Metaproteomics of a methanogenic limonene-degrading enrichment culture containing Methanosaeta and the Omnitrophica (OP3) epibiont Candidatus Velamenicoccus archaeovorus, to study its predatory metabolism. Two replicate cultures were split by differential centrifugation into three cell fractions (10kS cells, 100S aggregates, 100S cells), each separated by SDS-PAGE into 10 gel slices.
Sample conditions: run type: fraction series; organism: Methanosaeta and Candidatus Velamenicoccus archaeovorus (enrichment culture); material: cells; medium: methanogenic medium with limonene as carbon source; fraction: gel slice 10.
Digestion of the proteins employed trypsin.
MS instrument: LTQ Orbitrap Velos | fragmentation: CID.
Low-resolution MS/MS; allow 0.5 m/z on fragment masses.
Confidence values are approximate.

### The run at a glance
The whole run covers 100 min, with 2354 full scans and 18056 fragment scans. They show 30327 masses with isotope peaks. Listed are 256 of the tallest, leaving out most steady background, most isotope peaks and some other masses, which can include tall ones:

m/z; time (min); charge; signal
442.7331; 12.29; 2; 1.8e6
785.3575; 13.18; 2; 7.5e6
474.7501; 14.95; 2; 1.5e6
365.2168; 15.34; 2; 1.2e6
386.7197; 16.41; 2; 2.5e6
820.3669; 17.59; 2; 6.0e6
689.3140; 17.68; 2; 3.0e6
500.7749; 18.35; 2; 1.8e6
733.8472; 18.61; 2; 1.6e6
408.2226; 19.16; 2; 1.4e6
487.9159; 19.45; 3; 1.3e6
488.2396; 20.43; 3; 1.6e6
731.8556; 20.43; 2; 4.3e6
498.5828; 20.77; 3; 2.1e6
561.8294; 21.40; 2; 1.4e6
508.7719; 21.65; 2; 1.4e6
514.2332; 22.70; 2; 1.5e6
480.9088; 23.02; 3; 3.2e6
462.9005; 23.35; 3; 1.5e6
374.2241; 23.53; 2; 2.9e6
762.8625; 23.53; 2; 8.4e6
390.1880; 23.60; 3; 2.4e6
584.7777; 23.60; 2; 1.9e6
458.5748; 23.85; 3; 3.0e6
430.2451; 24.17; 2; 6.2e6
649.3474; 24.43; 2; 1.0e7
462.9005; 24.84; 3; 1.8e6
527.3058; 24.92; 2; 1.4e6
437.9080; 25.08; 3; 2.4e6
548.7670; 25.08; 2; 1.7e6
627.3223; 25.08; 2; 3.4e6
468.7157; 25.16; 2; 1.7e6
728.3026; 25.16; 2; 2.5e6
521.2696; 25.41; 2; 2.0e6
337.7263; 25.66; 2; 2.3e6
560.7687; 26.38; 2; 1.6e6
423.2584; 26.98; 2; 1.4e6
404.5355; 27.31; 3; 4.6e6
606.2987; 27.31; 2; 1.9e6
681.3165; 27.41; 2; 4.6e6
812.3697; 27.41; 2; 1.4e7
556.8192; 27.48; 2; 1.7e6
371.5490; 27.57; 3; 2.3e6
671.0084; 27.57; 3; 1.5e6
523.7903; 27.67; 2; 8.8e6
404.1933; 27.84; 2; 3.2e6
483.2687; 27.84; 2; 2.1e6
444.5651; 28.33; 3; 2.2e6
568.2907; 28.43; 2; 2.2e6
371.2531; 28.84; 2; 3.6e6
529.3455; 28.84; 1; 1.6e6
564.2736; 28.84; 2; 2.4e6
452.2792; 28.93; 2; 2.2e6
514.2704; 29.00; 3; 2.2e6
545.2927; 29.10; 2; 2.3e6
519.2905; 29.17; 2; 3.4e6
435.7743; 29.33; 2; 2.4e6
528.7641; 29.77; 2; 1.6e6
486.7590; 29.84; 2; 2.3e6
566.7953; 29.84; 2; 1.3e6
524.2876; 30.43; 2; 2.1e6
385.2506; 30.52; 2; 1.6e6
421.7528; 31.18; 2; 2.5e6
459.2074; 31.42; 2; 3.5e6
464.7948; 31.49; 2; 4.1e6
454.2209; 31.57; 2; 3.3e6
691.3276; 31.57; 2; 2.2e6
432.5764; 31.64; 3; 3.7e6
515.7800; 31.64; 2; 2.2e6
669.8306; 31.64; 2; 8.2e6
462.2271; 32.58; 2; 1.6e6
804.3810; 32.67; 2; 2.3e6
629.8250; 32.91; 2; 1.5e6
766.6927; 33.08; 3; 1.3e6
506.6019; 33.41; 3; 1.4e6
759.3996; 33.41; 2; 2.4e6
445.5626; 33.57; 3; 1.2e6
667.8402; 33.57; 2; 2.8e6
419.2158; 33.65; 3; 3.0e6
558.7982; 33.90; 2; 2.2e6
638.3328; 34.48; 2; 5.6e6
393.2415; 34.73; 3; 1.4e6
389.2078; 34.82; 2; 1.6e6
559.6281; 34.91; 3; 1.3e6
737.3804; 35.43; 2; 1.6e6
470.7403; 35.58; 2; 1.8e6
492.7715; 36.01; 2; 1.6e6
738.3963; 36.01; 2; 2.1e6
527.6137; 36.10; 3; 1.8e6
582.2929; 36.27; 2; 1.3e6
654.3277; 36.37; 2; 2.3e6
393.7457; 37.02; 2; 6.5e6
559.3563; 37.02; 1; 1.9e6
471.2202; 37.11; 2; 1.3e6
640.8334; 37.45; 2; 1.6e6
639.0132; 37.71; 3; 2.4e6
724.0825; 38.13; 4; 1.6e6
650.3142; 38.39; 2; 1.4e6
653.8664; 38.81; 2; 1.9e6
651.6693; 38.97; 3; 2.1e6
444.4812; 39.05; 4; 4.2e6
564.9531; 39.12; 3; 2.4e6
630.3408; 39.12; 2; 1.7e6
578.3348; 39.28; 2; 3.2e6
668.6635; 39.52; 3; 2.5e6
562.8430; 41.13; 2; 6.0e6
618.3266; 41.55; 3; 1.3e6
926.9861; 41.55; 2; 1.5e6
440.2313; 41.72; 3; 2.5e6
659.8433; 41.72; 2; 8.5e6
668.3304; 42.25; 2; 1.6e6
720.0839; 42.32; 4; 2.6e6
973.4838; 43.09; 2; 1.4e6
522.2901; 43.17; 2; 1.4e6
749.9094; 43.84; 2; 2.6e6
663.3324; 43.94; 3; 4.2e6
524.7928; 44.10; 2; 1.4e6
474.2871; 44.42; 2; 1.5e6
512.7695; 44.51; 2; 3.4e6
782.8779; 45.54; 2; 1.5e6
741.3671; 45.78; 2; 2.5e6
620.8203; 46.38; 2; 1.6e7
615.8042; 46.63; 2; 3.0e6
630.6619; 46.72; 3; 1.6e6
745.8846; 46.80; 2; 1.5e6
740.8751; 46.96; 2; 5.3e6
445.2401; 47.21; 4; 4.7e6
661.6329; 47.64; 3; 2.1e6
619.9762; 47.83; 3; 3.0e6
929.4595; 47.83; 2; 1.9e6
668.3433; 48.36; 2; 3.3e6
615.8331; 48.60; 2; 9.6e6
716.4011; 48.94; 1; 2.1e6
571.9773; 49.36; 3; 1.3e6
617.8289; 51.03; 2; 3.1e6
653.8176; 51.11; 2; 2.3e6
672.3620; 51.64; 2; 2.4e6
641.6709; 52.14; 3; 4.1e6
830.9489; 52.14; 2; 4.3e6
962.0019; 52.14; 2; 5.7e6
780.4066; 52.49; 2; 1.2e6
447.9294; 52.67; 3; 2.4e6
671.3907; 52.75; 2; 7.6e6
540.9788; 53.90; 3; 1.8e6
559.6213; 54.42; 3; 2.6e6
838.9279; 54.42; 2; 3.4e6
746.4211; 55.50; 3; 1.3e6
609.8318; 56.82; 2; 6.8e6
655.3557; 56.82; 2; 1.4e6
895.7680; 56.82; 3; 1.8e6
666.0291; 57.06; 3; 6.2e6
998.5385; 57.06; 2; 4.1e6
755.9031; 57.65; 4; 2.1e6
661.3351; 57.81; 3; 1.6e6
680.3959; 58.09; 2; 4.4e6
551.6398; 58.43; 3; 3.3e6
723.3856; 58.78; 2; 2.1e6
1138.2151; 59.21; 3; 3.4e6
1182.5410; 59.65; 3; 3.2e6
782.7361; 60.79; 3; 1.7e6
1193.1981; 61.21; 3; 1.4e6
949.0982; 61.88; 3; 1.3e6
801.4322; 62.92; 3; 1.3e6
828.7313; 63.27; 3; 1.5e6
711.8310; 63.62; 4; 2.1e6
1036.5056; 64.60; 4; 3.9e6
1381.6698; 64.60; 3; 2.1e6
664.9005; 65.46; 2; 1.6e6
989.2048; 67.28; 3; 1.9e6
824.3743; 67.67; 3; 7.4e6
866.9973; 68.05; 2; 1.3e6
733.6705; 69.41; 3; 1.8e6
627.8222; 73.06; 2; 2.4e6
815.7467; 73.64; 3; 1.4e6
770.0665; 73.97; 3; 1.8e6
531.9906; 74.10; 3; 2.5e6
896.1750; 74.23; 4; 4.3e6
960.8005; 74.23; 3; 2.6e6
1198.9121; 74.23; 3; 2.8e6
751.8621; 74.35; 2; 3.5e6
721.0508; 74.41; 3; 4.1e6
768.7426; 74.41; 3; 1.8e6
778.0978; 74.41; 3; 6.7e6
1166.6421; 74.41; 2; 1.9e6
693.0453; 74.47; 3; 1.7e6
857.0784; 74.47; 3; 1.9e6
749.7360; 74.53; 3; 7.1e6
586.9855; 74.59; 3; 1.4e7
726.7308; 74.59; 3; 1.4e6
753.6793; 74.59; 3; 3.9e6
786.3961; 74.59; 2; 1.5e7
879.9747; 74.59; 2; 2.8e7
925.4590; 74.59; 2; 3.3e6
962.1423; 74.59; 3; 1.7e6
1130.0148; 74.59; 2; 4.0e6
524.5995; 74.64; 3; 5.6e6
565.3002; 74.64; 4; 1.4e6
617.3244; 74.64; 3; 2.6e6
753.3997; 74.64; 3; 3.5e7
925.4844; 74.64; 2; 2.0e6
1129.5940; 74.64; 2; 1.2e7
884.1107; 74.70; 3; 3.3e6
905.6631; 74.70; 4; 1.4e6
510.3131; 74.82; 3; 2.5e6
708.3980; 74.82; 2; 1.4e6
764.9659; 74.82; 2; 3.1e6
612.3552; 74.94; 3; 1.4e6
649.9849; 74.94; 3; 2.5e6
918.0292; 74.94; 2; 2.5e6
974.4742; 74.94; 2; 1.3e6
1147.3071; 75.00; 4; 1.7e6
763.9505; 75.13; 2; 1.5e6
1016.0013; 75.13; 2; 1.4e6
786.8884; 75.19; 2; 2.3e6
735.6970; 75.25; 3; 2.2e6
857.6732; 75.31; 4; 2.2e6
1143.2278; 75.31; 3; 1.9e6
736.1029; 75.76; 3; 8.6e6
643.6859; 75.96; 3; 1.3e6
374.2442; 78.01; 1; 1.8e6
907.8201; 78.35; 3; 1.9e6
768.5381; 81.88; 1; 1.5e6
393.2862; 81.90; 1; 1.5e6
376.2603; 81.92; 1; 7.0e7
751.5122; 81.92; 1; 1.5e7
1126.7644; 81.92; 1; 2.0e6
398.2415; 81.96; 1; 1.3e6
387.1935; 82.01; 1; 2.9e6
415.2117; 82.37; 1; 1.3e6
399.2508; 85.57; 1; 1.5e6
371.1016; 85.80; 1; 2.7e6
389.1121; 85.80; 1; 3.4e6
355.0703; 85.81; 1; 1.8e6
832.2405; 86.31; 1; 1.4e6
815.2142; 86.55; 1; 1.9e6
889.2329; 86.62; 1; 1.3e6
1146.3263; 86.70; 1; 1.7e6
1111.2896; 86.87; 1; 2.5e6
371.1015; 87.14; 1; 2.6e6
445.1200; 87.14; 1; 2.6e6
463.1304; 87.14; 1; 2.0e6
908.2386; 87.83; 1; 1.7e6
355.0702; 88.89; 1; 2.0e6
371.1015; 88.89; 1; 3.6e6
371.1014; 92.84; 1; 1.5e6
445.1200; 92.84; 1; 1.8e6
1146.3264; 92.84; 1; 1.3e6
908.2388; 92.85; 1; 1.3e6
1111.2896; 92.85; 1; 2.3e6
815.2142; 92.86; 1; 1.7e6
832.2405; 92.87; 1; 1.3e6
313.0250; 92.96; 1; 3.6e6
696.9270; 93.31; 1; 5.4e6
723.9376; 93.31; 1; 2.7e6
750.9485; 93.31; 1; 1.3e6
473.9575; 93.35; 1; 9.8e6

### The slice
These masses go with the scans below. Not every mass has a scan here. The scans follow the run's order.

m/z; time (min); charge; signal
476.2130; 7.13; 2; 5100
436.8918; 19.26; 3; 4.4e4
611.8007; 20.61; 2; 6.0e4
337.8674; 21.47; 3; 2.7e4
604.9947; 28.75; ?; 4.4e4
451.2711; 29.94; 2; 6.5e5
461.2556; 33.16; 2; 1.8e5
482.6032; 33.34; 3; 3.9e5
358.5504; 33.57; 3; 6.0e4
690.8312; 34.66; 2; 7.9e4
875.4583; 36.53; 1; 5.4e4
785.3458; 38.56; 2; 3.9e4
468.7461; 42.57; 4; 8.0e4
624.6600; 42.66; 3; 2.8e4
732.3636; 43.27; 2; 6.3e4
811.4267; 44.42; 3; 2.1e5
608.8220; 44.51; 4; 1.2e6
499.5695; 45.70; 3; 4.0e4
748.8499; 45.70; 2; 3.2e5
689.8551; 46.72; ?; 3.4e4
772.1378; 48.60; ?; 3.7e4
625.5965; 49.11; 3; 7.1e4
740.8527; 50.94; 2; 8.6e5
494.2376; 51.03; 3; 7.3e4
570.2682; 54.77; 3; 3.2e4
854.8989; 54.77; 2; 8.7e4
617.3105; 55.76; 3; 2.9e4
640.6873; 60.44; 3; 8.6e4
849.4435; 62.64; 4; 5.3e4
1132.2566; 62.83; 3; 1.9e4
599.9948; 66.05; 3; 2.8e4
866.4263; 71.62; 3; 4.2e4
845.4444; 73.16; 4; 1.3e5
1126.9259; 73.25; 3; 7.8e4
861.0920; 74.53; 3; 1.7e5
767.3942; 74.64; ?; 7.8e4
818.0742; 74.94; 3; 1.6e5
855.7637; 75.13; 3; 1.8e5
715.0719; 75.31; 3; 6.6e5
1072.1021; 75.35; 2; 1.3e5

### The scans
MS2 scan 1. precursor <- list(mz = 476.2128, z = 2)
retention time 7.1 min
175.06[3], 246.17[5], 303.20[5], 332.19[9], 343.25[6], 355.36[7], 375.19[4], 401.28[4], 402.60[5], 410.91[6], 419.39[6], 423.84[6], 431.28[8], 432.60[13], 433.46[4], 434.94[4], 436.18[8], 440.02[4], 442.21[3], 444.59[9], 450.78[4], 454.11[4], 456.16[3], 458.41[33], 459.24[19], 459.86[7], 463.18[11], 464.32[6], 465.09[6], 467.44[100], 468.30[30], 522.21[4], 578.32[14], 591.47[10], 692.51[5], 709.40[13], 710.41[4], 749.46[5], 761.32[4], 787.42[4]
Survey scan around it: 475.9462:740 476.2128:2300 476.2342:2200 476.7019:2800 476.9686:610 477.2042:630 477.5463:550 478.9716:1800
Candidate peptides:
#1 SDGTQMGQK	0.99
Peak identities:
mz,ion
175.06,a2
332.19,y3
343.25,b4-H2O
432.60,y8 2+
463.18,y4
467.44,parent-H2O 2+
591.47,y5
692.51,y6
749.46,y7
787.42,b8-H2O

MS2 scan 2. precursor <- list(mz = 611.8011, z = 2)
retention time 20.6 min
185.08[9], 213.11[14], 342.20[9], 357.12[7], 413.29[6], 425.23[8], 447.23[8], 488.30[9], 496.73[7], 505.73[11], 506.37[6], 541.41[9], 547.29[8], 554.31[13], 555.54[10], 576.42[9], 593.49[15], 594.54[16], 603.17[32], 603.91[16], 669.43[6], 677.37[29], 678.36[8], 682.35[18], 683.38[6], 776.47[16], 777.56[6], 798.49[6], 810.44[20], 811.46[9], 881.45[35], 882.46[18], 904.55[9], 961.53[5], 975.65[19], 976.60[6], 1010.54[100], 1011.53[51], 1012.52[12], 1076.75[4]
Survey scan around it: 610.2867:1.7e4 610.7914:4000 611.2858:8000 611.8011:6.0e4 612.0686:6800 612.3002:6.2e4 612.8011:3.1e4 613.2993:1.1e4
Candidate peptides:
#1 LVEAQQEYDK	0.99
Peak identities:
mz,ion
185.08,a2
213.11,b2
342.20,b3
413.29,b4
425.23,y3
496.73,y8-H2O 2+
505.73,y8 2+
541.41,b5
554.31,y4
603.17,parent-H2O 2+
669.43,b6
682.35,y5
683.38,y5 isotope
798.49,b7
810.44,y6
811.46,y6 isotope
881.45,y7
882.46,y7 isotope
961.53,b8
1010.54,y8
1011.53,y8 isotope

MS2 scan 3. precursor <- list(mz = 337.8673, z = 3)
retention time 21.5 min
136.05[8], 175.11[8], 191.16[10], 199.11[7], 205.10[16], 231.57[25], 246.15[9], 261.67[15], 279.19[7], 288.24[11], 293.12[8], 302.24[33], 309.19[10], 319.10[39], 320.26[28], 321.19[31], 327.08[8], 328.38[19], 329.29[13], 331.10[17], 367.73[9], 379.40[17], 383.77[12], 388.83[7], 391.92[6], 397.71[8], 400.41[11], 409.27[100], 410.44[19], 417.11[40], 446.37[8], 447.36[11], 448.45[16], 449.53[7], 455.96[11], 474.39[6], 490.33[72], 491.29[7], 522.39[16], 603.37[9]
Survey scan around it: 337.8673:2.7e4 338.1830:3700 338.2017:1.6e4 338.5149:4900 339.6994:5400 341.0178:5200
Candidate peptides:
#1 KTPYIYVK	0.80
#2 something else	0.20
Peak identities:
mz,ion
136.05,Imm-Y
246.15,y2
261.67,y4 2+
302.24,b5 2+
309.19,b3-H2O
327.08,b3
383.77,b6 2+
391.92,y6 2+
409.27,y3
410.44,y3 isotope
490.33,b4
491.29,b4 isotope
522.39,y4
603.37,b5

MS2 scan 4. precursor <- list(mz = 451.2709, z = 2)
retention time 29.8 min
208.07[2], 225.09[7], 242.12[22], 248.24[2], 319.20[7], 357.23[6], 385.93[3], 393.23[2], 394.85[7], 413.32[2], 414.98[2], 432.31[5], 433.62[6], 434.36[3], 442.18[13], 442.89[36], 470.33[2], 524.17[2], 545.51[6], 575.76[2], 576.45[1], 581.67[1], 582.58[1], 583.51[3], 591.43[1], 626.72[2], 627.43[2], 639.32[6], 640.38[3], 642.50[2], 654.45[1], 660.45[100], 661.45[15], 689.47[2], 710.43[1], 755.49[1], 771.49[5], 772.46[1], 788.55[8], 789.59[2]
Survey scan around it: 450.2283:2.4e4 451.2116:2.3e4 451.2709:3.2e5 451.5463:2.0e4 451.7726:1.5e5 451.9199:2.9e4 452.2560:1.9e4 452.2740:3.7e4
Candidate peptides:
#1 LQDLIATK	0.99
Peak identities:
mz,ion
225.09,b2-NH3
242.12,b2
248.24,y2
319.20,y3
357.23,b3
394.85,y7 2+
432.31,y4
442.18,parent-H2O 2+
470.33,b4
545.51,y5
583.51,b5
654.45,b6
660.45,y6
661.45,y6 isotope
755.49,b7
771.49,y7-NH3
772.46,y7-NH3 isotope
788.55,y7
789.59,y7 isotope

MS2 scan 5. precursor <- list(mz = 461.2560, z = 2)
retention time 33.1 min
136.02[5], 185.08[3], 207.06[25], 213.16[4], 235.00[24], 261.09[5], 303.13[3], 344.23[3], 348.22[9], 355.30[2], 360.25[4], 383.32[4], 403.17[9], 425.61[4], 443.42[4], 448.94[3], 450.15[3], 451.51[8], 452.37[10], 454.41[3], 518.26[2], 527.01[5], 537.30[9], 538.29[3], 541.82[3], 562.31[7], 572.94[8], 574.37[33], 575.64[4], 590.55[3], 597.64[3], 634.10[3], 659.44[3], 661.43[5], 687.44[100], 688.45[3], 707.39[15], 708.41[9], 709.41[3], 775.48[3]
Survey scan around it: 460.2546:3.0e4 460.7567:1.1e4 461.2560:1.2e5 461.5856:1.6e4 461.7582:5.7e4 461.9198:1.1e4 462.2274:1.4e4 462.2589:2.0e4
Candidate peptides:
#1 AYLDVVNK	0.99
Peak identities:
mz,ion
136.02,Imm-Y
207.06,a2
235.00,b2
261.09,y2
344.23,y6 2+
348.22,b3
360.25,y3
452.37,parent-H2O 2+
562.31,b5
574.37,y5
661.43,b6
687.44,y6
688.45,y6 isotope
775.48,b7

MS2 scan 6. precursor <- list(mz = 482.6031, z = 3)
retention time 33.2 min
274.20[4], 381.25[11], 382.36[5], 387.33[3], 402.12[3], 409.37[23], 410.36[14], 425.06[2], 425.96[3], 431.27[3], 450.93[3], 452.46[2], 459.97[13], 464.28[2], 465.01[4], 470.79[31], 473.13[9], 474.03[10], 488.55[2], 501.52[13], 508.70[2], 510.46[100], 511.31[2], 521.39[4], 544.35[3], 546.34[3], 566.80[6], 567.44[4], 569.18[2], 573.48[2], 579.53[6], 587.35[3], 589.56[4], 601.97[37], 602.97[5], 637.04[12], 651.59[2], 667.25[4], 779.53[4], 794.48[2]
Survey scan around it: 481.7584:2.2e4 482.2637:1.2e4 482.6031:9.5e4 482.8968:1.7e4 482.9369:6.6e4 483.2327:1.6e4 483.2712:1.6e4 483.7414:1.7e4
Candidate peptides:
#1 ISSVARSRDWIR	0.55
#2 something else	0.45
Peak identities:
mz,ion
387.33,b4

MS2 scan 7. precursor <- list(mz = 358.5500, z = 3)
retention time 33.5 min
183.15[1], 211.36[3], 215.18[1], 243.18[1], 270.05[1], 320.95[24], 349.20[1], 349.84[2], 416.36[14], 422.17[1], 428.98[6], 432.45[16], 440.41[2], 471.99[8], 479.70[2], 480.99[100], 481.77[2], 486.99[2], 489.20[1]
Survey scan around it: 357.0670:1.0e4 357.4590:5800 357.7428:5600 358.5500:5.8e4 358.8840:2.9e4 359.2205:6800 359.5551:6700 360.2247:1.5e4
Candidate peptides:
#1 IPGLAAEFKK	0.90
Peak identities:
mz,ion
320.95,y9 3+
432.45,y8 2+
471.99,y9-H2O 2+
480.99,y9 2+

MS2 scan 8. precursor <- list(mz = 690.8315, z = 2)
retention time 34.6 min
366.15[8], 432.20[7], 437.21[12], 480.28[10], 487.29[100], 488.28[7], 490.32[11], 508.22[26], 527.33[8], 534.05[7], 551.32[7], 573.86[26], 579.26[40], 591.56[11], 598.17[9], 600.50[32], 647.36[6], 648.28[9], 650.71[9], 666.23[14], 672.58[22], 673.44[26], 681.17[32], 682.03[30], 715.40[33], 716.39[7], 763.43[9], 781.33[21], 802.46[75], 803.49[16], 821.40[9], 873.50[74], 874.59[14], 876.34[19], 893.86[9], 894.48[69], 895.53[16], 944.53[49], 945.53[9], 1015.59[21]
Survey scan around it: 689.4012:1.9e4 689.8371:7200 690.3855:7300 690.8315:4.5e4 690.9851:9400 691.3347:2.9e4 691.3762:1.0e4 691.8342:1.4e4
Candidate peptides:
#1 YAMAAASDLPNTR	0.99
Peak identities:
mz,ion
366.15,b3
437.21,b4
480.28,a5
487.29,y4
488.28,y4 isotope
490.32,b5-H2O
508.22,b5
551.32,a6
573.86,y11 2+
579.26,b6
600.50,y5
648.28,b7-H2O
666.23,b7
715.40,y6
716.39,y6 isotope
763.43,b8-H2O
781.33,b8
802.46,y7
803.49,y7 isotope
873.50,y8
874.59,y8 isotope
876.34,b9-H2O
894.48,b9
895.53,b9 isotope
944.53,y9
945.53,y9 isotope
1015.59,y10

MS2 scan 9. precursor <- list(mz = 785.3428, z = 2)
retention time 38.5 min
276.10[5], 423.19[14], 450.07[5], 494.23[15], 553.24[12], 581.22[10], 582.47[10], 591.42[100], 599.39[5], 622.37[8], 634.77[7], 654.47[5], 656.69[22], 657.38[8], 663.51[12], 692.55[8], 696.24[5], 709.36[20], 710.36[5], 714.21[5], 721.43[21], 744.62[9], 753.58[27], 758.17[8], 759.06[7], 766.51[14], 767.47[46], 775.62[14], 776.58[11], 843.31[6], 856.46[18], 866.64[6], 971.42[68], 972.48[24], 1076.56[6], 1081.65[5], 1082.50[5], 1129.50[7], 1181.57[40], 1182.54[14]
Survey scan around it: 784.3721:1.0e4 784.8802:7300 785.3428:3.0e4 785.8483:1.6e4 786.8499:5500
Candidate peptides:
#1 EDGSPIDM[+15.9949]SQAFTR	0.99
Peak identities:
mz,ion
276.10,y2
423.19,y3
494.23,y4
581.22,b6-H2O
582.47,y10-H2O 2+
591.42,y10 2+
599.39,b6
622.37,y5
634.77,y11 2+
654.47,y12-H2O 2+
663.51,y12 2+
696.24,b7-H2O
709.36,y6
710.36,y6 isotope
714.21,b7
843.31,b8-H2O
856.46,y7
971.42,y8
972.48,y8 isotope
1076.56,b10
1129.50,b11-H2O
1181.57,y10
1182.54,y10 isotope

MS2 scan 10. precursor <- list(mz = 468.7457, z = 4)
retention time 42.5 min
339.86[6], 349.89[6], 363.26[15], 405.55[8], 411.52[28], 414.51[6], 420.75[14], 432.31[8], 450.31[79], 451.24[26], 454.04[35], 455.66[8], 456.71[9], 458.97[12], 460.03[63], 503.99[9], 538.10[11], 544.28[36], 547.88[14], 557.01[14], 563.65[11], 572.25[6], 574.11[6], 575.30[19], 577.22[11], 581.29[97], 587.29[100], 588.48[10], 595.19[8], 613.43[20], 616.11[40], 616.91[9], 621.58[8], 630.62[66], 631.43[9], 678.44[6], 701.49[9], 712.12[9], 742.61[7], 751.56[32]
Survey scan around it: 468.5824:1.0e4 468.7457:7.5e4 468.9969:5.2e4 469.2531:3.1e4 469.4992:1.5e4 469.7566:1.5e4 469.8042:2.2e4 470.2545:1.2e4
Candidate peptides:
#1 LEKIEEKIEFYSSEK	0.99
Peak identities:
mz,ion
363.26,y3
420.75,y10 3+ or b10 3+
432.31,y4-H2O
450.31,y4
451.24,y4 isotope
544.28,y13 3+
547.88,b9-H2O 2+
557.01,b9 2+ or y9-H2O 2+
587.29,y14 3+
613.43,y5 or b5
630.62,y10 2+ or b10 2+
712.12,b11 2+
751.56,y12 2+

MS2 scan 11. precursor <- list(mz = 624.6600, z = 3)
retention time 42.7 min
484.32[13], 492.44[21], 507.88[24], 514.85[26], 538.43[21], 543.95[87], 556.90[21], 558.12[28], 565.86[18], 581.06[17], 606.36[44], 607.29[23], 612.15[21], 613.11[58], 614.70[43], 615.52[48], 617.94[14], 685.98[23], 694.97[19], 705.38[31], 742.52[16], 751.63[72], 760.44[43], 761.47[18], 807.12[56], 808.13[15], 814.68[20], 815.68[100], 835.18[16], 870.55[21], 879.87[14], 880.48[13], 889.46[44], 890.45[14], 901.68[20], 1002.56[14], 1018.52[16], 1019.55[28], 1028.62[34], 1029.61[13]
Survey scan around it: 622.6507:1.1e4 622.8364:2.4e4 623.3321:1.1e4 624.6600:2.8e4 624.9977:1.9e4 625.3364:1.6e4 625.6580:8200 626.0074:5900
Candidate peptides:
#1 LEKIEEKIEFYSSEK	0.99
Peak identities:
mz,ion
484.32,b4
492.44,b8 2+
543.95,y13 3+
556.90,b9 2+ or y9-H2O 2+
565.86,y9 2+
685.98,y11-H2O 2+
694.97,y11 2+
742.52,b6 or y12-H2O 2+
751.63,y12 2+
760.44,y6
761.47,y6 isotope
815.68,y13 2+
870.55,b7
879.87,y14 2+
889.46,y7
890.45,y7 isotope
1002.56,y8

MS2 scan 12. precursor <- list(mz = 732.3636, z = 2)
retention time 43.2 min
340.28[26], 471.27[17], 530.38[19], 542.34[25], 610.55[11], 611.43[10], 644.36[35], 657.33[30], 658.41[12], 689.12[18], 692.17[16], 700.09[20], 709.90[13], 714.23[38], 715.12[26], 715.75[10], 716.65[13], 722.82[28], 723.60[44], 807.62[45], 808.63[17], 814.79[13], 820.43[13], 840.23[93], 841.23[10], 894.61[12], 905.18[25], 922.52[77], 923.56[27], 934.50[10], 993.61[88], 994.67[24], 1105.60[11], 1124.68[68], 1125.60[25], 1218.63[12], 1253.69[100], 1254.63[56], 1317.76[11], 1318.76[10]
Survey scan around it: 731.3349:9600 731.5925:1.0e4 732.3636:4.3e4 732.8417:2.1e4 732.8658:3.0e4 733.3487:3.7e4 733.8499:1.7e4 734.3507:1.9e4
Candidate peptides:
#1 PIEMADYNGNLVK	0.99
Peak identities:
mz,ion
340.28,b3
471.27,b4
530.38,y5
542.34,b5
644.36,y6
657.33,b6
658.41,b6 isotope
723.60,parent-H2O 2+
807.62,y7
808.63,y7 isotope
820.43,b7
922.52,y8
923.56,y8 isotope
934.50,b8
993.61,y9
994.67,y9 isotope
1105.60,b10
1124.68,y10
1125.60,y10 isotope
1218.63,b11
1253.69,y11
1254.63,y11 isotope
1317.76,b12
1318.76,b12 isotope

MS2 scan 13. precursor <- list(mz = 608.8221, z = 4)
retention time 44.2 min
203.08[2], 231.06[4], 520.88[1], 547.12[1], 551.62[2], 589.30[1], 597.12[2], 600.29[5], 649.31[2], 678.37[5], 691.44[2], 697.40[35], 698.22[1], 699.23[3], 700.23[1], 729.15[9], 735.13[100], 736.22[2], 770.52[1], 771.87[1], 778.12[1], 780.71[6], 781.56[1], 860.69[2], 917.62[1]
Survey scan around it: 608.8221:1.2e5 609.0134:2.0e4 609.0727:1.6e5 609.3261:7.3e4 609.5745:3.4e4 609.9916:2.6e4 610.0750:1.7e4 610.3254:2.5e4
Candidate peptides:
#1 TELGSDGNVYGVKDQVGIPLDKK	0.90
Peak identities:
mz,ion
231.06,b2
600.29,y5
649.31,y18 3+
678.37,y19 3+
697.40,y20 3+
699.23,y13 2+
729.15,y21-NH3 3+ or y21-H2O 3+
735.13,y21 3+
780.71,y14 2+

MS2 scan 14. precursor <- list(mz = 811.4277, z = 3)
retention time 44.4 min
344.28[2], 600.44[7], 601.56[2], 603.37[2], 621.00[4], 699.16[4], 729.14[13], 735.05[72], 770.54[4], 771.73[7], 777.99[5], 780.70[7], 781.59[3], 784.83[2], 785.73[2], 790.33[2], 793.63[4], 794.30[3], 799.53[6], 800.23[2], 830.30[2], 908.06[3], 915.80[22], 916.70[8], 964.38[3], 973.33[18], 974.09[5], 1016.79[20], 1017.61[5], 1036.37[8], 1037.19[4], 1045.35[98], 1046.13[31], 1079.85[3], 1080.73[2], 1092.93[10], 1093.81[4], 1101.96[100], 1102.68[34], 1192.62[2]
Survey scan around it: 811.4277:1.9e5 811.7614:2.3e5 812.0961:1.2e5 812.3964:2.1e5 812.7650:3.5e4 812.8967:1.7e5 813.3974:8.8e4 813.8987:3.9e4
Same neutral mass as scan 13, at another charge and at about the same time. Shared peaks include that scan's y5, y13 2+, y14 2+ and y21 3+.
Candidate peptides:
#1 TELGSDGNVYGVKDQVGIPLDKK	0.99
Peak identities:
mz,ion
344.28,b3
600.44,y5
601.56,y5 isotope
603.37,b6
621.00,y11 2+
699.16,y13 2+
729.14,y21-H2O 3+ or y21-NH3 3+
735.05,y21 3+
770.54,y7
777.99,y22 3+
780.70,y14 2+
830.30,y15 2+
908.06,b18-H2O 2+
915.80,y17 2+
973.33,y18 2+
1016.79,y19 2+
1045.35,y20 2+
1079.85,b21 2+
1092.93,y21-H2O 2+
1101.96,y21 2+
1192.62,b12

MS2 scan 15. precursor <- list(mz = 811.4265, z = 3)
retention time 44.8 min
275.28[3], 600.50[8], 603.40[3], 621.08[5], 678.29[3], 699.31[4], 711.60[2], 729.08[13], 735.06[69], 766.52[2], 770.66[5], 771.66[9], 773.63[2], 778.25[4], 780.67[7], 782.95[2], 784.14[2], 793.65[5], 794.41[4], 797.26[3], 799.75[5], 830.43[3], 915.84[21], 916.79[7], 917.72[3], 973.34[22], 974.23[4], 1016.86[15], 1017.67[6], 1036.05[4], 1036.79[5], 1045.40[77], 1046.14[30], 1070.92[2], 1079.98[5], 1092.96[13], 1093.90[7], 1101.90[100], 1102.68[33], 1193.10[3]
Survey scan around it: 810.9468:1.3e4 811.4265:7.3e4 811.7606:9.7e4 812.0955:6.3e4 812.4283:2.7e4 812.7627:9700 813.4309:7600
Same neutral mass as scan 13, at another charge. The peaks in common include that scan's y5, y13 2+, y14 2+ and y21 3+.
Candidate peptides:
#1 TELGSDGNVYGVKDQVGIPLDKK	0.99
Peak identities:
mz,ion
275.28,y2
600.50,y5
603.40,b6
621.08,y11 2+
699.31,y13 2+
729.08,y21-H2O 3+
735.06,y21 3+
770.66,y7
771.66,y14-H2O 2+
773.63,b15-H2O 2+
780.67,y14 2+
830.43,y15 2+
915.84,y17 2+
973.34,y18 2+
1016.86,y19 2+
1045.40,y20 2+
1070.92,b21-H2O 2+
1079.98,b21 2+
1092.96,y21-H2O 2+
1101.90,y21 2+

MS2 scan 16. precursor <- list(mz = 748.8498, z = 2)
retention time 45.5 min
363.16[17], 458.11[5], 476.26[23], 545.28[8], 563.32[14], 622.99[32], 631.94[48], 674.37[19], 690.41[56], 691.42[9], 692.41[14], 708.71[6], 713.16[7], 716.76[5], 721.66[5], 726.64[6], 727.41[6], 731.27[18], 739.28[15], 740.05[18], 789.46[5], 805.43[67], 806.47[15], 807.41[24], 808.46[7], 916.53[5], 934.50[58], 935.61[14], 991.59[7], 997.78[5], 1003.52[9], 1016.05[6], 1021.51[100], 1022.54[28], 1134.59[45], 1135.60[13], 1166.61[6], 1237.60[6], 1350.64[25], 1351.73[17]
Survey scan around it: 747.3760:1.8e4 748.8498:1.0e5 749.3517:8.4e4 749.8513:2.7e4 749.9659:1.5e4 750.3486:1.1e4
Candidate peptides:
#1 SFQLSEDPDM[+15.9949]ALK	0.99
Peak identities:
mz,ion
363.16,b3
476.26,b4
545.28,b5-H2O
563.32,b5
622.99,y11-H2O 2+
631.94,y11 2+
674.37,b6-H2O
690.41,y6
691.42,y6 isotope
692.41,b6
740.05,parent-H2O 2+
789.46,b7-H2O
805.43,y7
806.47,y7 isotope
807.41,b7
808.46,b7 isotope
916.53,y8-H2O
934.50,y8
935.61,y8 isotope
991.59,a9
1003.52,y9-H2O
1021.51,y9
1022.54,y9 isotope
1134.59,y10
1135.60,y10 isotope
1166.61,b10
1237.60,b11
1350.64,b12
1351.73,b12 isotope

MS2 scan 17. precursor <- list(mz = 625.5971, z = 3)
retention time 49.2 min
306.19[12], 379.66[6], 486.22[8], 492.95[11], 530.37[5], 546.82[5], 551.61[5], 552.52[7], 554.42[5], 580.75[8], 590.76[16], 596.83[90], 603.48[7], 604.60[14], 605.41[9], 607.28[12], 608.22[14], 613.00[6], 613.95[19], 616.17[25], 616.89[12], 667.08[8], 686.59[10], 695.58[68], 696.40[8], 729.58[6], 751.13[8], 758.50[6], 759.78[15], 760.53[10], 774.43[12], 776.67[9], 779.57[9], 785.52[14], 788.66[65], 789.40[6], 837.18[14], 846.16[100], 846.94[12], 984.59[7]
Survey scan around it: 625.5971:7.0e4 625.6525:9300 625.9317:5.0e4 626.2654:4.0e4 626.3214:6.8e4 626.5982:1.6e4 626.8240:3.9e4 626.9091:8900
Candidate peptides:
#1 SPDGEGTATWDHWEMR	0.99
Peak identities:
mz,ion
306.19,y2
379.66,y5 2+
486.22,b5
492.95,b10-H2O 2+
530.37,y7 2+
580.75,y8 2+
596.83,y15 3+
607.28,y9-H2O 2+
616.17,y9 2+ or a7
667.08,y10 2+
695.58,y11 2+
758.50,y5
759.78,y12 2+
779.57,y13-H2O 2+
785.52,b14 2+
788.66,y13 2+
846.16,y14 2+

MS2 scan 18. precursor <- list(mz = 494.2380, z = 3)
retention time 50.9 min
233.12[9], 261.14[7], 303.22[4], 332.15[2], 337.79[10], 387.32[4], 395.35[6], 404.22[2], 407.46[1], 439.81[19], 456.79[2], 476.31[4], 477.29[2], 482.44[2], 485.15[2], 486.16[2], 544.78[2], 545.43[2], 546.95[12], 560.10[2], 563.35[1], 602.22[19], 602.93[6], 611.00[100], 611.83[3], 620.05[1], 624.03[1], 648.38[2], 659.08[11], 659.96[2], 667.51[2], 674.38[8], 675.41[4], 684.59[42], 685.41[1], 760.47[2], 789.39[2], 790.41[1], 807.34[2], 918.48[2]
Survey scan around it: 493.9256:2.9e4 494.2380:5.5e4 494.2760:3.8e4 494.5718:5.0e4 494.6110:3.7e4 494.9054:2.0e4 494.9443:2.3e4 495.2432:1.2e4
Relative to scan 16, the neutral mass is about 15.99 Da lighter. Shared peaks include scan 16's b4 and b7. Shifted by that mass: that scan's y6 to 674.38, y8 to 918.48.
Candidate peptides:
#1 SFQLSEDPDMALK	0.90
Peak identities:
mz,ion
337.79,y6 2+ or b6-H2O 2+
404.22,b7 2+
476.31,b4
477.29,b4 isotope
545.43,b5-H2O
602.22,b11-H2O 2+
611.00,b11 2+
659.08,b12-H2O 2+
674.38,y6
675.41,y6 isotope
807.34,b7
918.48,y8

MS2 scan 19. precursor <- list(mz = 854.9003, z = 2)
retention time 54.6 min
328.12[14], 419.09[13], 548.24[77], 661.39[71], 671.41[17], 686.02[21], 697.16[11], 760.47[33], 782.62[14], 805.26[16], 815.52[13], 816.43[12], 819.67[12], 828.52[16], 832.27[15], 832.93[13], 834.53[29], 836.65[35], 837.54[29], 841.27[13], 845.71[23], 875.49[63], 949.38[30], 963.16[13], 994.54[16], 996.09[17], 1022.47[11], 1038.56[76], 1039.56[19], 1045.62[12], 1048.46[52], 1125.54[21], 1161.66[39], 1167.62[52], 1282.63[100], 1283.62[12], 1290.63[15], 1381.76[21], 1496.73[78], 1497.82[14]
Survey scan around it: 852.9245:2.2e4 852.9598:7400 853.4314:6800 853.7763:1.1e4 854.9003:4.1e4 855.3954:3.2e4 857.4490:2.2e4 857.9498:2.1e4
Candidate peptides:
#1 VIDVDEYDVIEEDR	0.99
Peak identities:
mz,ion
328.12,b3
548.24,y4
661.39,y5
671.41,b6
760.47,y6
834.53,b7
875.49,y7
949.38,b8
1038.56,y8
1039.56,y8 isotope
1048.46,b9
1161.66,b10
1167.62,y9
1282.63,y10
1283.62,y10 isotope
1290.63,b11
1381.76,y11
1496.73,y12
1497.82,y12 isotope

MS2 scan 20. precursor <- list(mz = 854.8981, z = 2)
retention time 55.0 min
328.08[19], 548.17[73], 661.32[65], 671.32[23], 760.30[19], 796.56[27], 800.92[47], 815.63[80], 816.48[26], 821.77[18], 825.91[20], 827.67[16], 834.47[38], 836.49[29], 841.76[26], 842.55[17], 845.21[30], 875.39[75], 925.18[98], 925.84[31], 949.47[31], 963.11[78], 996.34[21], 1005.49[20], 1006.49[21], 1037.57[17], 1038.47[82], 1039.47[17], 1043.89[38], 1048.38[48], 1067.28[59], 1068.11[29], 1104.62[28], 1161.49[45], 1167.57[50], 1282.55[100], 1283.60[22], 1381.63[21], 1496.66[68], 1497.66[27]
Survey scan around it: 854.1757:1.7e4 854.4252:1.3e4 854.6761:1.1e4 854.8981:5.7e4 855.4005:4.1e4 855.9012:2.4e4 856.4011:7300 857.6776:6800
Same precursor as scan 19 and at about the same time. Shared peaks include that scan's y5, y6, y7, y8, y9, y10, y11 and y12.
Candidate peptides:
#1 VIDVDEYDVIEEDR	0.99
Peak identities:
mz,ion
328.08,b3
548.17,y4
661.32,y5
671.32,b6
760.30,y6
796.56,y13-H2O 2+
834.47,b7
875.39,y7
949.47,b8
1038.47,y8
1039.47,y8 isotope
1048.38,b9
1161.49,b10
1167.57,y9
1282.55,y10
1283.60,y10 isotope
1381.63,y11
1496.66,y12
1497.66,y12 isotope

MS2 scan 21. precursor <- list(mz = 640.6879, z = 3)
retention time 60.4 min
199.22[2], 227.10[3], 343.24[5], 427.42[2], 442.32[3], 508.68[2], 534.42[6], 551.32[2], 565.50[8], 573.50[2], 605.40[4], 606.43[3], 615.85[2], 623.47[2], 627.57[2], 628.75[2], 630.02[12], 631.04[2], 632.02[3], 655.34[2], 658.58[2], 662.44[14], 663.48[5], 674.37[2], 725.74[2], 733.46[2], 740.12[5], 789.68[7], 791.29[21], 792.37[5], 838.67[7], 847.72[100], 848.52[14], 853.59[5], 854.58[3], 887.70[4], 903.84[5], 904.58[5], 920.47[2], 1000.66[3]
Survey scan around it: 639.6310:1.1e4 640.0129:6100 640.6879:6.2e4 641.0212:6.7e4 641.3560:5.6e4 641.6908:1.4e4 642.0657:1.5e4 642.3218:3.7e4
Candidate peptides:
#1 ILIDRLEFEEGYVPVK	0.99
Peak identities:
mz,ion
199.22,a2
227.10,b2
343.24,y3
442.32,y4
534.42,y9 2+
565.50,b9 2+
605.40,y5
630.02,b10 2+
655.34,y11 2+
658.58,b11 2+
662.44,y6
663.48,y6 isotope
740.12,b12 2+
789.68,b13 2+
791.29,y13 2+ or y7
847.72,y14 2+
853.59,b7
854.58,b7 isotope
887.70,b15 2+
920.47,y8
1000.66,b8

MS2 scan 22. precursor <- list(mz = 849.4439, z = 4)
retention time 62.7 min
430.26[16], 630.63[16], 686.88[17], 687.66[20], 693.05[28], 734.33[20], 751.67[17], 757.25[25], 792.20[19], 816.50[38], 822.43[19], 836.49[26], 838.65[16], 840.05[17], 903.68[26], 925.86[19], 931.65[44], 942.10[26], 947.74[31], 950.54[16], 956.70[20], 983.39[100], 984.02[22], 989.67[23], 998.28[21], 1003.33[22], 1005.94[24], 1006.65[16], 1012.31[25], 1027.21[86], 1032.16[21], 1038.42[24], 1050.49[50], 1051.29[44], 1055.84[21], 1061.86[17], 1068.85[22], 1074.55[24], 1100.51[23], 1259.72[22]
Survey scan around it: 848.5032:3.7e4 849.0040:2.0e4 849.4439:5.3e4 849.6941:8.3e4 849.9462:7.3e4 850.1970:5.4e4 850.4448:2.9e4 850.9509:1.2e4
Candidate peptides:
#1 IVATGSGSPVAYGVLEAM[+15.9949]YKPGISVEDGTVLAAR	0.90
Peak identities:
mz,ion
430.26,y4
630.63,y6 or b14 2+
693.05,y14 2+
838.65,y16 2+
931.65,y9
942.10,b19 2+
947.74,y18 2+
1005.94,b20 2+
1012.31,y19 2+
1061.86,y32 3+
1068.85,y20 2+
1100.51,y11-NH3
1259.72,b14

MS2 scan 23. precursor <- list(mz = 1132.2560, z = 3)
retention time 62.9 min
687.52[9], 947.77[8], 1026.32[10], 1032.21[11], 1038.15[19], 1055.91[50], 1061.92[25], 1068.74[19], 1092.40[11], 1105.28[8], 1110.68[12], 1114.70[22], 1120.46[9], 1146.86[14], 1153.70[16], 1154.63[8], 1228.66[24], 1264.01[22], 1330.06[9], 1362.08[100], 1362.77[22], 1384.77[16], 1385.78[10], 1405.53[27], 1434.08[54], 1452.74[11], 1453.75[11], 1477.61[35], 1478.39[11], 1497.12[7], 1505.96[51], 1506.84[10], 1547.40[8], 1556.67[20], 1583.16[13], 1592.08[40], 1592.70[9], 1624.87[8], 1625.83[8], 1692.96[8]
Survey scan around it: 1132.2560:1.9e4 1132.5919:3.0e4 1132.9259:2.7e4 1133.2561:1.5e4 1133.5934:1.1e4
The same neutral mass as scan 22, in a different charge state and at about the same time. Shared peaks include scan 22's y18 2+, y20 2+ and y32 3+.
Candidate peptides:
#1 IVATGSGSPVAYGVLEAM[+15.9949]YKPGISVEDGTVLAAR	0.90
Peak identities:
mz,ion
687.52,y7
947.77,y18 2+
1038.15,y31 3+
1061.92,y32 3+
1068.74,y20 2+
1146.86,y22 2+
1264.01,y24 2+
1362.08,y26 2+
1384.77,y14
1385.78,y14 isotope
1405.53,y27 2+
1434.08,y28 2+ or b29 2+
1477.61,y29 2+
1505.96,y30 2+
1547.40,y31-H2O 2+
1556.67,y31 2+
1592.08,y32 2+

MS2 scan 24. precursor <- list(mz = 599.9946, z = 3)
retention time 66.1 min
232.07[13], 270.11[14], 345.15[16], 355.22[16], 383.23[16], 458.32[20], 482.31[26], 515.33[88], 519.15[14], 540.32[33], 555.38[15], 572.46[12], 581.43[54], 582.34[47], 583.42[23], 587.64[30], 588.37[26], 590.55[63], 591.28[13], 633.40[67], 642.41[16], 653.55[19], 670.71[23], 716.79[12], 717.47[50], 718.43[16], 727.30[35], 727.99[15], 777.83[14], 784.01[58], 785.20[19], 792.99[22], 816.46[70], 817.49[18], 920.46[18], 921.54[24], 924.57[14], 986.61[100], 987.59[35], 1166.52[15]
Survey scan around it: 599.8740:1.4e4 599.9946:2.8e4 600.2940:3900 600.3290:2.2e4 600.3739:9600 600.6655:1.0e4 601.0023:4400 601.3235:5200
Candidate peptides:
#1 NVNLVIEEGESVGILGR	0.90
Peak identities:
mz,ion
232.07,y2
345.15,y3
458.32,y4
515.33,y5
540.32,b5
633.40,b12-H2O 2+
642.41,b12 2+
653.55,b6
670.71,b13 2+ or y13-H2O 2+
727.30,b14 2+
784.01,b15 2+
792.99,y15 2+
1166.52,b11-H2O

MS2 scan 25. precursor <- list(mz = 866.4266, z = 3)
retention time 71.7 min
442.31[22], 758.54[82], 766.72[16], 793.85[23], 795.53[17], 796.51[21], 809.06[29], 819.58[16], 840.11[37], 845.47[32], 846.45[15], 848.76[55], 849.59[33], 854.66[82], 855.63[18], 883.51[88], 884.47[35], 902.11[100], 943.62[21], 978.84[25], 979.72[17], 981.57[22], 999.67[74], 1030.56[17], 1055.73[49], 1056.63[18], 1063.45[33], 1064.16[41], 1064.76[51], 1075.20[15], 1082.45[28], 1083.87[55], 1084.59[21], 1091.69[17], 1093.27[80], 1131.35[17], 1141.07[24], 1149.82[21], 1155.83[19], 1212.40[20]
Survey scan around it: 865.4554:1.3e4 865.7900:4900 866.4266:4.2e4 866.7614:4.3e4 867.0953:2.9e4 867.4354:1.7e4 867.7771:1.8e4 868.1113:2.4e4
Candidate peptides:
#1 VTVIGPDLGETPEGTTM[+15.9949]PFGM[+15.9949]IFR	0.90
Peak identities:
mz,ion
442.31,y7 2+ or a5
758.54,y13 2+
795.53,b8
809.06,y14 2+
883.51,y7
884.47,y7 isotope
902.11,y16 2+
981.57,b10
999.67,b20-H2O 2+
1030.56,y8
1064.76,y19 2+
1082.45,b11 or b21 2+
1093.27,y20 2+
1131.35,y9
1149.82,y21 2+
1212.40,b23 2+

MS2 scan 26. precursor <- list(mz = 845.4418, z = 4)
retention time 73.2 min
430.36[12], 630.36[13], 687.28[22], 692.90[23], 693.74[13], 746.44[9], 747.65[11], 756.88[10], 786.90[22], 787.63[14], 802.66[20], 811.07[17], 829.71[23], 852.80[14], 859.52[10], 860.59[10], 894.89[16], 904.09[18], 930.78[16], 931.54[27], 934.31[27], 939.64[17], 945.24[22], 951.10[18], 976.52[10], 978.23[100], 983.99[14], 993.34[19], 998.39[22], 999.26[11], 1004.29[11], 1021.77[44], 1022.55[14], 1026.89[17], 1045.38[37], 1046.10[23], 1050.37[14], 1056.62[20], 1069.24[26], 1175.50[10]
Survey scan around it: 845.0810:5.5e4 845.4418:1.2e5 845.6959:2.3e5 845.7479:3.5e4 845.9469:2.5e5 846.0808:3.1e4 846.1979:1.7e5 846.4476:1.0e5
Relative to scan 22, the neutral mass is about 16.01 Da lighter. Recurring here: that scan's y4, y9 and y14 2+. Moved by the same mass, divided by the ion's charge: that scan's b19 2+ to 934.31, b20 2+ to 998.39, y18 2+ to 939.64, y19 2+ to 1004.29.
Candidate peptides:
#1 IVATGSGSPVAYGVLEAMYKPGISVEDGTVLAAR	0.90
Peak identities:
mz,ion
430.36,y4
630.36,y6
692.90,y14 2+
786.90,b17 2+
802.66,y8
852.80,b18 2+
904.09,y17 2+
931.54,y9
934.31,b19 2+
939.64,y18 2+
951.10,y28 3+
998.39,b20 2+
1004.29,y19 2+
1175.50,b24 2+

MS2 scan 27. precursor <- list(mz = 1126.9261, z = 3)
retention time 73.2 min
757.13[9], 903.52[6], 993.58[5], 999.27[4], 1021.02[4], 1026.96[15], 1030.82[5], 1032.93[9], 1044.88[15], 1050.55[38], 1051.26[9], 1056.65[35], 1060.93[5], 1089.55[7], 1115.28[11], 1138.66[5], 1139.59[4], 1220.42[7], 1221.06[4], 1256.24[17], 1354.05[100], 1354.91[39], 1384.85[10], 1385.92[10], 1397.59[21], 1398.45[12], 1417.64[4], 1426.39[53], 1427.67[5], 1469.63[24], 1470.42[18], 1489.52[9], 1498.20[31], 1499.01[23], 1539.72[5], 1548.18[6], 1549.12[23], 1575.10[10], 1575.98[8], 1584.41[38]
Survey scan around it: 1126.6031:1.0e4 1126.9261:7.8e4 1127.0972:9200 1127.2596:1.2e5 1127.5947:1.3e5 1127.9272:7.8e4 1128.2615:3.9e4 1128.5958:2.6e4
Relative to scan 23, this peptide measures about 15.99 Da lighter. Recurring here: that scan's y14. Moved by the same mass, divided by the ion's charge: that scan's y20 2+ to 1060.93, y22 2+ to 1138.66, y26 2+ to 1354.05, y27 2+ to 1397.59, y29 2+ to 1469.63.
Candidate peptides:
#1 IVATGSGSPVAYGVLEAMYKPGISVEDGTVLAAR	0.90
Peak identities:
mz,ion
757.13,y15 2+
1032.93,y31 3+
1056.65,y32 3+
1060.93,y20 2+
1089.55,y33 3+
1138.66,y22 2+
1220.42,y23 2+
1354.05,y26 2+
1384.85,y14
1385.92,y14 isotope
1397.59,y27 2+
1469.63,y29 2+
1498.20,y30 2+
1548.18,y31 2+

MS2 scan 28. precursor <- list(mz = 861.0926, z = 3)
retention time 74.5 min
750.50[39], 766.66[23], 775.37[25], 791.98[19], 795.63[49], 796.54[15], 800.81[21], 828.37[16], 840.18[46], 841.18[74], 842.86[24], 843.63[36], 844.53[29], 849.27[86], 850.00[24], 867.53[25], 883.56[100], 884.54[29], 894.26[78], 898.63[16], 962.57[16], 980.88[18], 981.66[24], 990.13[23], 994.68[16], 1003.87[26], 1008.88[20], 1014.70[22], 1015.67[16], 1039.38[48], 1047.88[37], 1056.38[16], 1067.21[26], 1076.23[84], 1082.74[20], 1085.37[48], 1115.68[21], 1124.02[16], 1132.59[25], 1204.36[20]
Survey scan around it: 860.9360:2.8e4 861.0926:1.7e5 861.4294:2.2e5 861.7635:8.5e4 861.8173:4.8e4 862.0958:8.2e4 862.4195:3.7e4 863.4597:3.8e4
Compared with scan 25, the neutral mass is about 16.00 Da lighter. The peaks in common include scan 25's b8, b10 and y7. Moved by the same mass, divided by the ion's charge: that scan's b23 2+ to 1204.36, y8 to 1014.70, y9 to 1115.68, y13 2+ to 750.50, y16 2+ to 894.26.
Candidate peptides:
#1 VTVIGPDLGETPEGTTMPFGM[+15.9949]IFR	0.85
#2 VTVIGPDLGETPEGTTM[+15.9949]PFGMIFR	0.05
The doubt is over which residue is modified.
Peak identities under the best match:
mz,ion
750.50,y13 2+
795.63,b8
796.54,b8 isotope
841.18,b17-H2O 2+
850.00,b17 2+
883.56,y7
884.54,y7 isotope
894.26,y16 2+
898.63,b18 2+
981.66,b10
1014.70,y8
1015.67,y8 isotope
1082.74,b11
1085.37,y20 2+
1115.68,y9
1204.36,b23 2+

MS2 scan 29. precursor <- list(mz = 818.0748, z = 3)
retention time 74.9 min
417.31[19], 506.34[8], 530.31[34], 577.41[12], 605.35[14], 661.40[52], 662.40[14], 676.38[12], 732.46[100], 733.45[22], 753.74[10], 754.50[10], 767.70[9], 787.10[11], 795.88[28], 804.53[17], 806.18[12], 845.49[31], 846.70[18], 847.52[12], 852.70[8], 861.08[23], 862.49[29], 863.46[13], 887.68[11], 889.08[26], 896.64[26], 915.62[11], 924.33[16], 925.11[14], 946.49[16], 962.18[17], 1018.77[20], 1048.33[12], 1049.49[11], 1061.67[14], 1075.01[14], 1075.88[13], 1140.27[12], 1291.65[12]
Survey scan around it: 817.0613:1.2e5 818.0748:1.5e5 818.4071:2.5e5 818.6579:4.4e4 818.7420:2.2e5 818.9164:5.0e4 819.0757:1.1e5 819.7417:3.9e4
Candidate peptides:
#1 VKDYVAWGEIDDDTLAMLLER	0.99
Peak identities:
mz,ion
417.31,y3
506.34,b4
530.31,y4
605.35,b5
661.40,y5
662.40,y5 isotope
676.38,b6
732.46,y6
733.45,y6 isotope
753.74,b13 2+
767.70,y13 2+
787.10,y14-H2O 2+
804.53,b14 2+
845.49,y7
861.08,b15 2+
862.49,b7
863.46,b7 isotope
887.68,b16-H2O 2+
889.08,y15 2+
896.64,b16 2+
915.62,y16-H2O 2+
924.33,y16 2+
946.49,y8
962.18,b17 2+
1018.77,b18 2+
1061.67,y9
1075.01,b19 2+
1291.65,y11

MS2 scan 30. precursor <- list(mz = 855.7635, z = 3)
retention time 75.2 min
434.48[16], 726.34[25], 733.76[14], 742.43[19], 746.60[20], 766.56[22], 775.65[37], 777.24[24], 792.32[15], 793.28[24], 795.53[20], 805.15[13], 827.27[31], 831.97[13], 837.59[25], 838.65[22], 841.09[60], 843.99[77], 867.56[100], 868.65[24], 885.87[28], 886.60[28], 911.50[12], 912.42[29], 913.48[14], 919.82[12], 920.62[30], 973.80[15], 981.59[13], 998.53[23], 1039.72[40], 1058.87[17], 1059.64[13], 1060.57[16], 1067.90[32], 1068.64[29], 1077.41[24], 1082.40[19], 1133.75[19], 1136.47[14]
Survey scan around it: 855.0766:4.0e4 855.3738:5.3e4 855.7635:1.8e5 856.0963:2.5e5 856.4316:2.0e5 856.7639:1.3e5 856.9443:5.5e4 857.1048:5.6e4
Compared with scan 28, this peptide measures about 15.99 Da lighter. Shared peaks include that scan's b8 and b10. Shifted by that mass, divided by the ion's charge: scan 28's y7 to 867.56, y8 to 998.53, y13 2+ to 742.43, y16 2+ to 885.87, y20 2+ to 1077.41.
Candidate peptides:
#1 VTVIGPDLGETPEGTTMPFGMIFR	0.90
Peak identities:
mz,ion
434.48,y7 2+
742.43,y13 2+
775.65,b16-H2O 2+
793.28,y14 2+
795.53,b8
841.09,b17-H2O 2+
867.56,y7
868.65,y7 isotope
885.87,y16 2+
981.59,b10
998.53,y8
1039.72,y19-H2O 2+
1077.41,y20 2+
1133.75,y21 2+

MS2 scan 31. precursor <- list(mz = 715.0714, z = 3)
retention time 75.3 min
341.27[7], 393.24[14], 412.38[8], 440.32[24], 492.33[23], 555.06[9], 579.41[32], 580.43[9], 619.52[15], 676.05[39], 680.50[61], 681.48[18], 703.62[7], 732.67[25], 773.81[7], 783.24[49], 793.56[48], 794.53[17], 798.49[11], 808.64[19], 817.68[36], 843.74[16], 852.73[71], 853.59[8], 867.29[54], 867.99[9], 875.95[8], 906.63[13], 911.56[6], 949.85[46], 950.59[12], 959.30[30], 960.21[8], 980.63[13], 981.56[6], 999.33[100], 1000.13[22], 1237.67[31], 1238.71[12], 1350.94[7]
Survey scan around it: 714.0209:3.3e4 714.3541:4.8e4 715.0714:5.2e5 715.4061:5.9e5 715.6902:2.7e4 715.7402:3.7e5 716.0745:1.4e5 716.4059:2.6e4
Candidate peptides:
#1 LLNVPSGEAVGAEILTSVFVK	0.99
Peak identities:
mz,ion
341.27,b3
393.24,y3
412.38,a4
440.32,b4
492.33,y4
555.06,b12 2+
579.41,y5
580.43,y5 isotope
619.52,b13 2+
676.05,b14 2+
680.50,y6
732.67,b15 2+
773.81,b16-H2O 2+
783.24,b16 2+
793.56,y7
794.53,y7 isotope
817.68,b17-H2O 2+
843.74,y17-H2O 2+
852.73,y17 2+
867.29,b18-H2O 2+
875.95,b18 2+
906.63,y8
949.85,b19 2+
959.30,y19 2+
980.63,b10
981.56,b10 isotope
999.33,b20 2+
1237.67,b13
1238.71,b13 isotope
1350.94,b14

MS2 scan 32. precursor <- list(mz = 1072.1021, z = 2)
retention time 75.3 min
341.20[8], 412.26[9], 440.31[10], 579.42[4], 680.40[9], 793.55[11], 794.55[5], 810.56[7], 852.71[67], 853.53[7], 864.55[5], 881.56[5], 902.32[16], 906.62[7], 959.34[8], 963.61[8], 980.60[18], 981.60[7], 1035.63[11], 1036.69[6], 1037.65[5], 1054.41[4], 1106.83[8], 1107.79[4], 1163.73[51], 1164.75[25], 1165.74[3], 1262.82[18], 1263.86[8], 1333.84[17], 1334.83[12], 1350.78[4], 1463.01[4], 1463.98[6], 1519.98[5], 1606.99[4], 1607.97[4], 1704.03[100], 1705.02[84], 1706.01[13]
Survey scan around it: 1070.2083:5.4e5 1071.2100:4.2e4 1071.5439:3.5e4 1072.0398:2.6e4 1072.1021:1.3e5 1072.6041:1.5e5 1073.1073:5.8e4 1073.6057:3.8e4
Same neutral mass as scan 31, at another charge and at about the same time. The peaks in common include that scan's b10, b14, y5, y6, y7, y8, y17 2+ and y19 2+.
Candidate peptides:
#1 LLNVPSGEAVGAEILTSVFVK	0.99
Peak identities:
mz,ion
341.20,b3
412.26,a4
440.31,b4
579.42,y5
680.40,y6
793.55,y7
794.55,y7 isotope
810.56,b8
852.71,y17 2+
864.55,b9-NH3
881.56,b9
902.32,y18 2+
906.62,y8
959.34,y19 2+
963.61,b10-NH3
980.60,b10
981.60,b10 isotope
1035.63,y9
1036.69,y9 isotope
1037.65,b11
1106.83,y10
1107.79,y10 isotope
1163.73,y11
1164.75,y11 isotope
1262.82,y12
1263.86,y12 isotope
1333.84,y13
1334.83,y13 isotope
1350.78,b14
1463.01,y14
1463.98,b15
1519.98,y15
1606.99,y16
1607.97,y16 isotope
1704.03,y17
1705.02,y17 isotope

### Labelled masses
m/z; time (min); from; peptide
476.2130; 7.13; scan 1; SDGTQMGQK
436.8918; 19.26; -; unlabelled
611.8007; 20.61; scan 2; LVEAQQEYDK
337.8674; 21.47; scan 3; KTPYIYVK (uncertain)
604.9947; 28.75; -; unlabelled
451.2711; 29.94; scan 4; LQDLIATK
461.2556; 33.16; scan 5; AYLDVVNK
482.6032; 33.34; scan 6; ISSVARSRDWIR (uncertain)
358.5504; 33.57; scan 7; IPGLAAEFKK
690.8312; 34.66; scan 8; YAMAAASDLPNTR
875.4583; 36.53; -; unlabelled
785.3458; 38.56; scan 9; EDGSPIDM[+15.9949]SQAFTR
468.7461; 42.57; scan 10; LEKIEEKIEFYSSEK
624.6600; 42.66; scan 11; LEKIEEKIEFYSSEK
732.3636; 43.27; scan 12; PIEMADYNGNLVK
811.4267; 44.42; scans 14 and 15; TELGSDGNVYGVKDQVGIPLDKK
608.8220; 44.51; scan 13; TELGSDGNVYGVKDQVGIPLDKK
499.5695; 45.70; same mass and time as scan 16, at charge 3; SFQLSEDPDM[+15.9949]ALK
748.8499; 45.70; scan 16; SFQLSEDPDM[+15.9949]ALK
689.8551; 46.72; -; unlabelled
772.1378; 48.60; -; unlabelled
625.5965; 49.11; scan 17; SPDGEGTATWDHWEMR
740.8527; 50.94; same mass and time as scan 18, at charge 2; SFQLSEDPDMALK
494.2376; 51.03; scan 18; SFQLSEDPDMALK
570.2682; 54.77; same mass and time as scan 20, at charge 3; VIDVDEYDVIEEDR
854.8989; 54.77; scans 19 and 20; VIDVDEYDVIEEDR
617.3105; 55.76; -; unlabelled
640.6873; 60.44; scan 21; ILIDRLEFEEGYVPVK
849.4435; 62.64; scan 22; IVATGSGSPVAYGVLEAM[+15.9949]YKPGISVEDGTVLAAR
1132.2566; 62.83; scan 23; IVATGSGSPVAYGVLEAM[+15.9949]YKPGISVEDGTVLAAR
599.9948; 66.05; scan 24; NVNLVIEEGESVGILGR
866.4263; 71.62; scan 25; VTVIGPDLGETPEGTTM[+15.9949]PFGM[+15.9949]IFR
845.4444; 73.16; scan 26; IVATGSGSPVAYGVLEAMYKPGISVEDGTVLAAR
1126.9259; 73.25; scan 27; IVATGSGSPVAYGVLEAMYKPGISVEDGTVLAAR
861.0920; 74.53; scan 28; VTVIGPDLGETPEGTTMPFGM[+15.9949]IFR (site uncertain)
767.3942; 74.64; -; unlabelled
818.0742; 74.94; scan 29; VKDYVAWGEIDDDTLAMLLER
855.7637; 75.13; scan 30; VTVIGPDLGETPEGTTMPFGMIFR
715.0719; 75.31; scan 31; LLNVPSGEAVGAEILTSVFVK
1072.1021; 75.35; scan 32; LLNVPSGEAVGAEILTSVFVK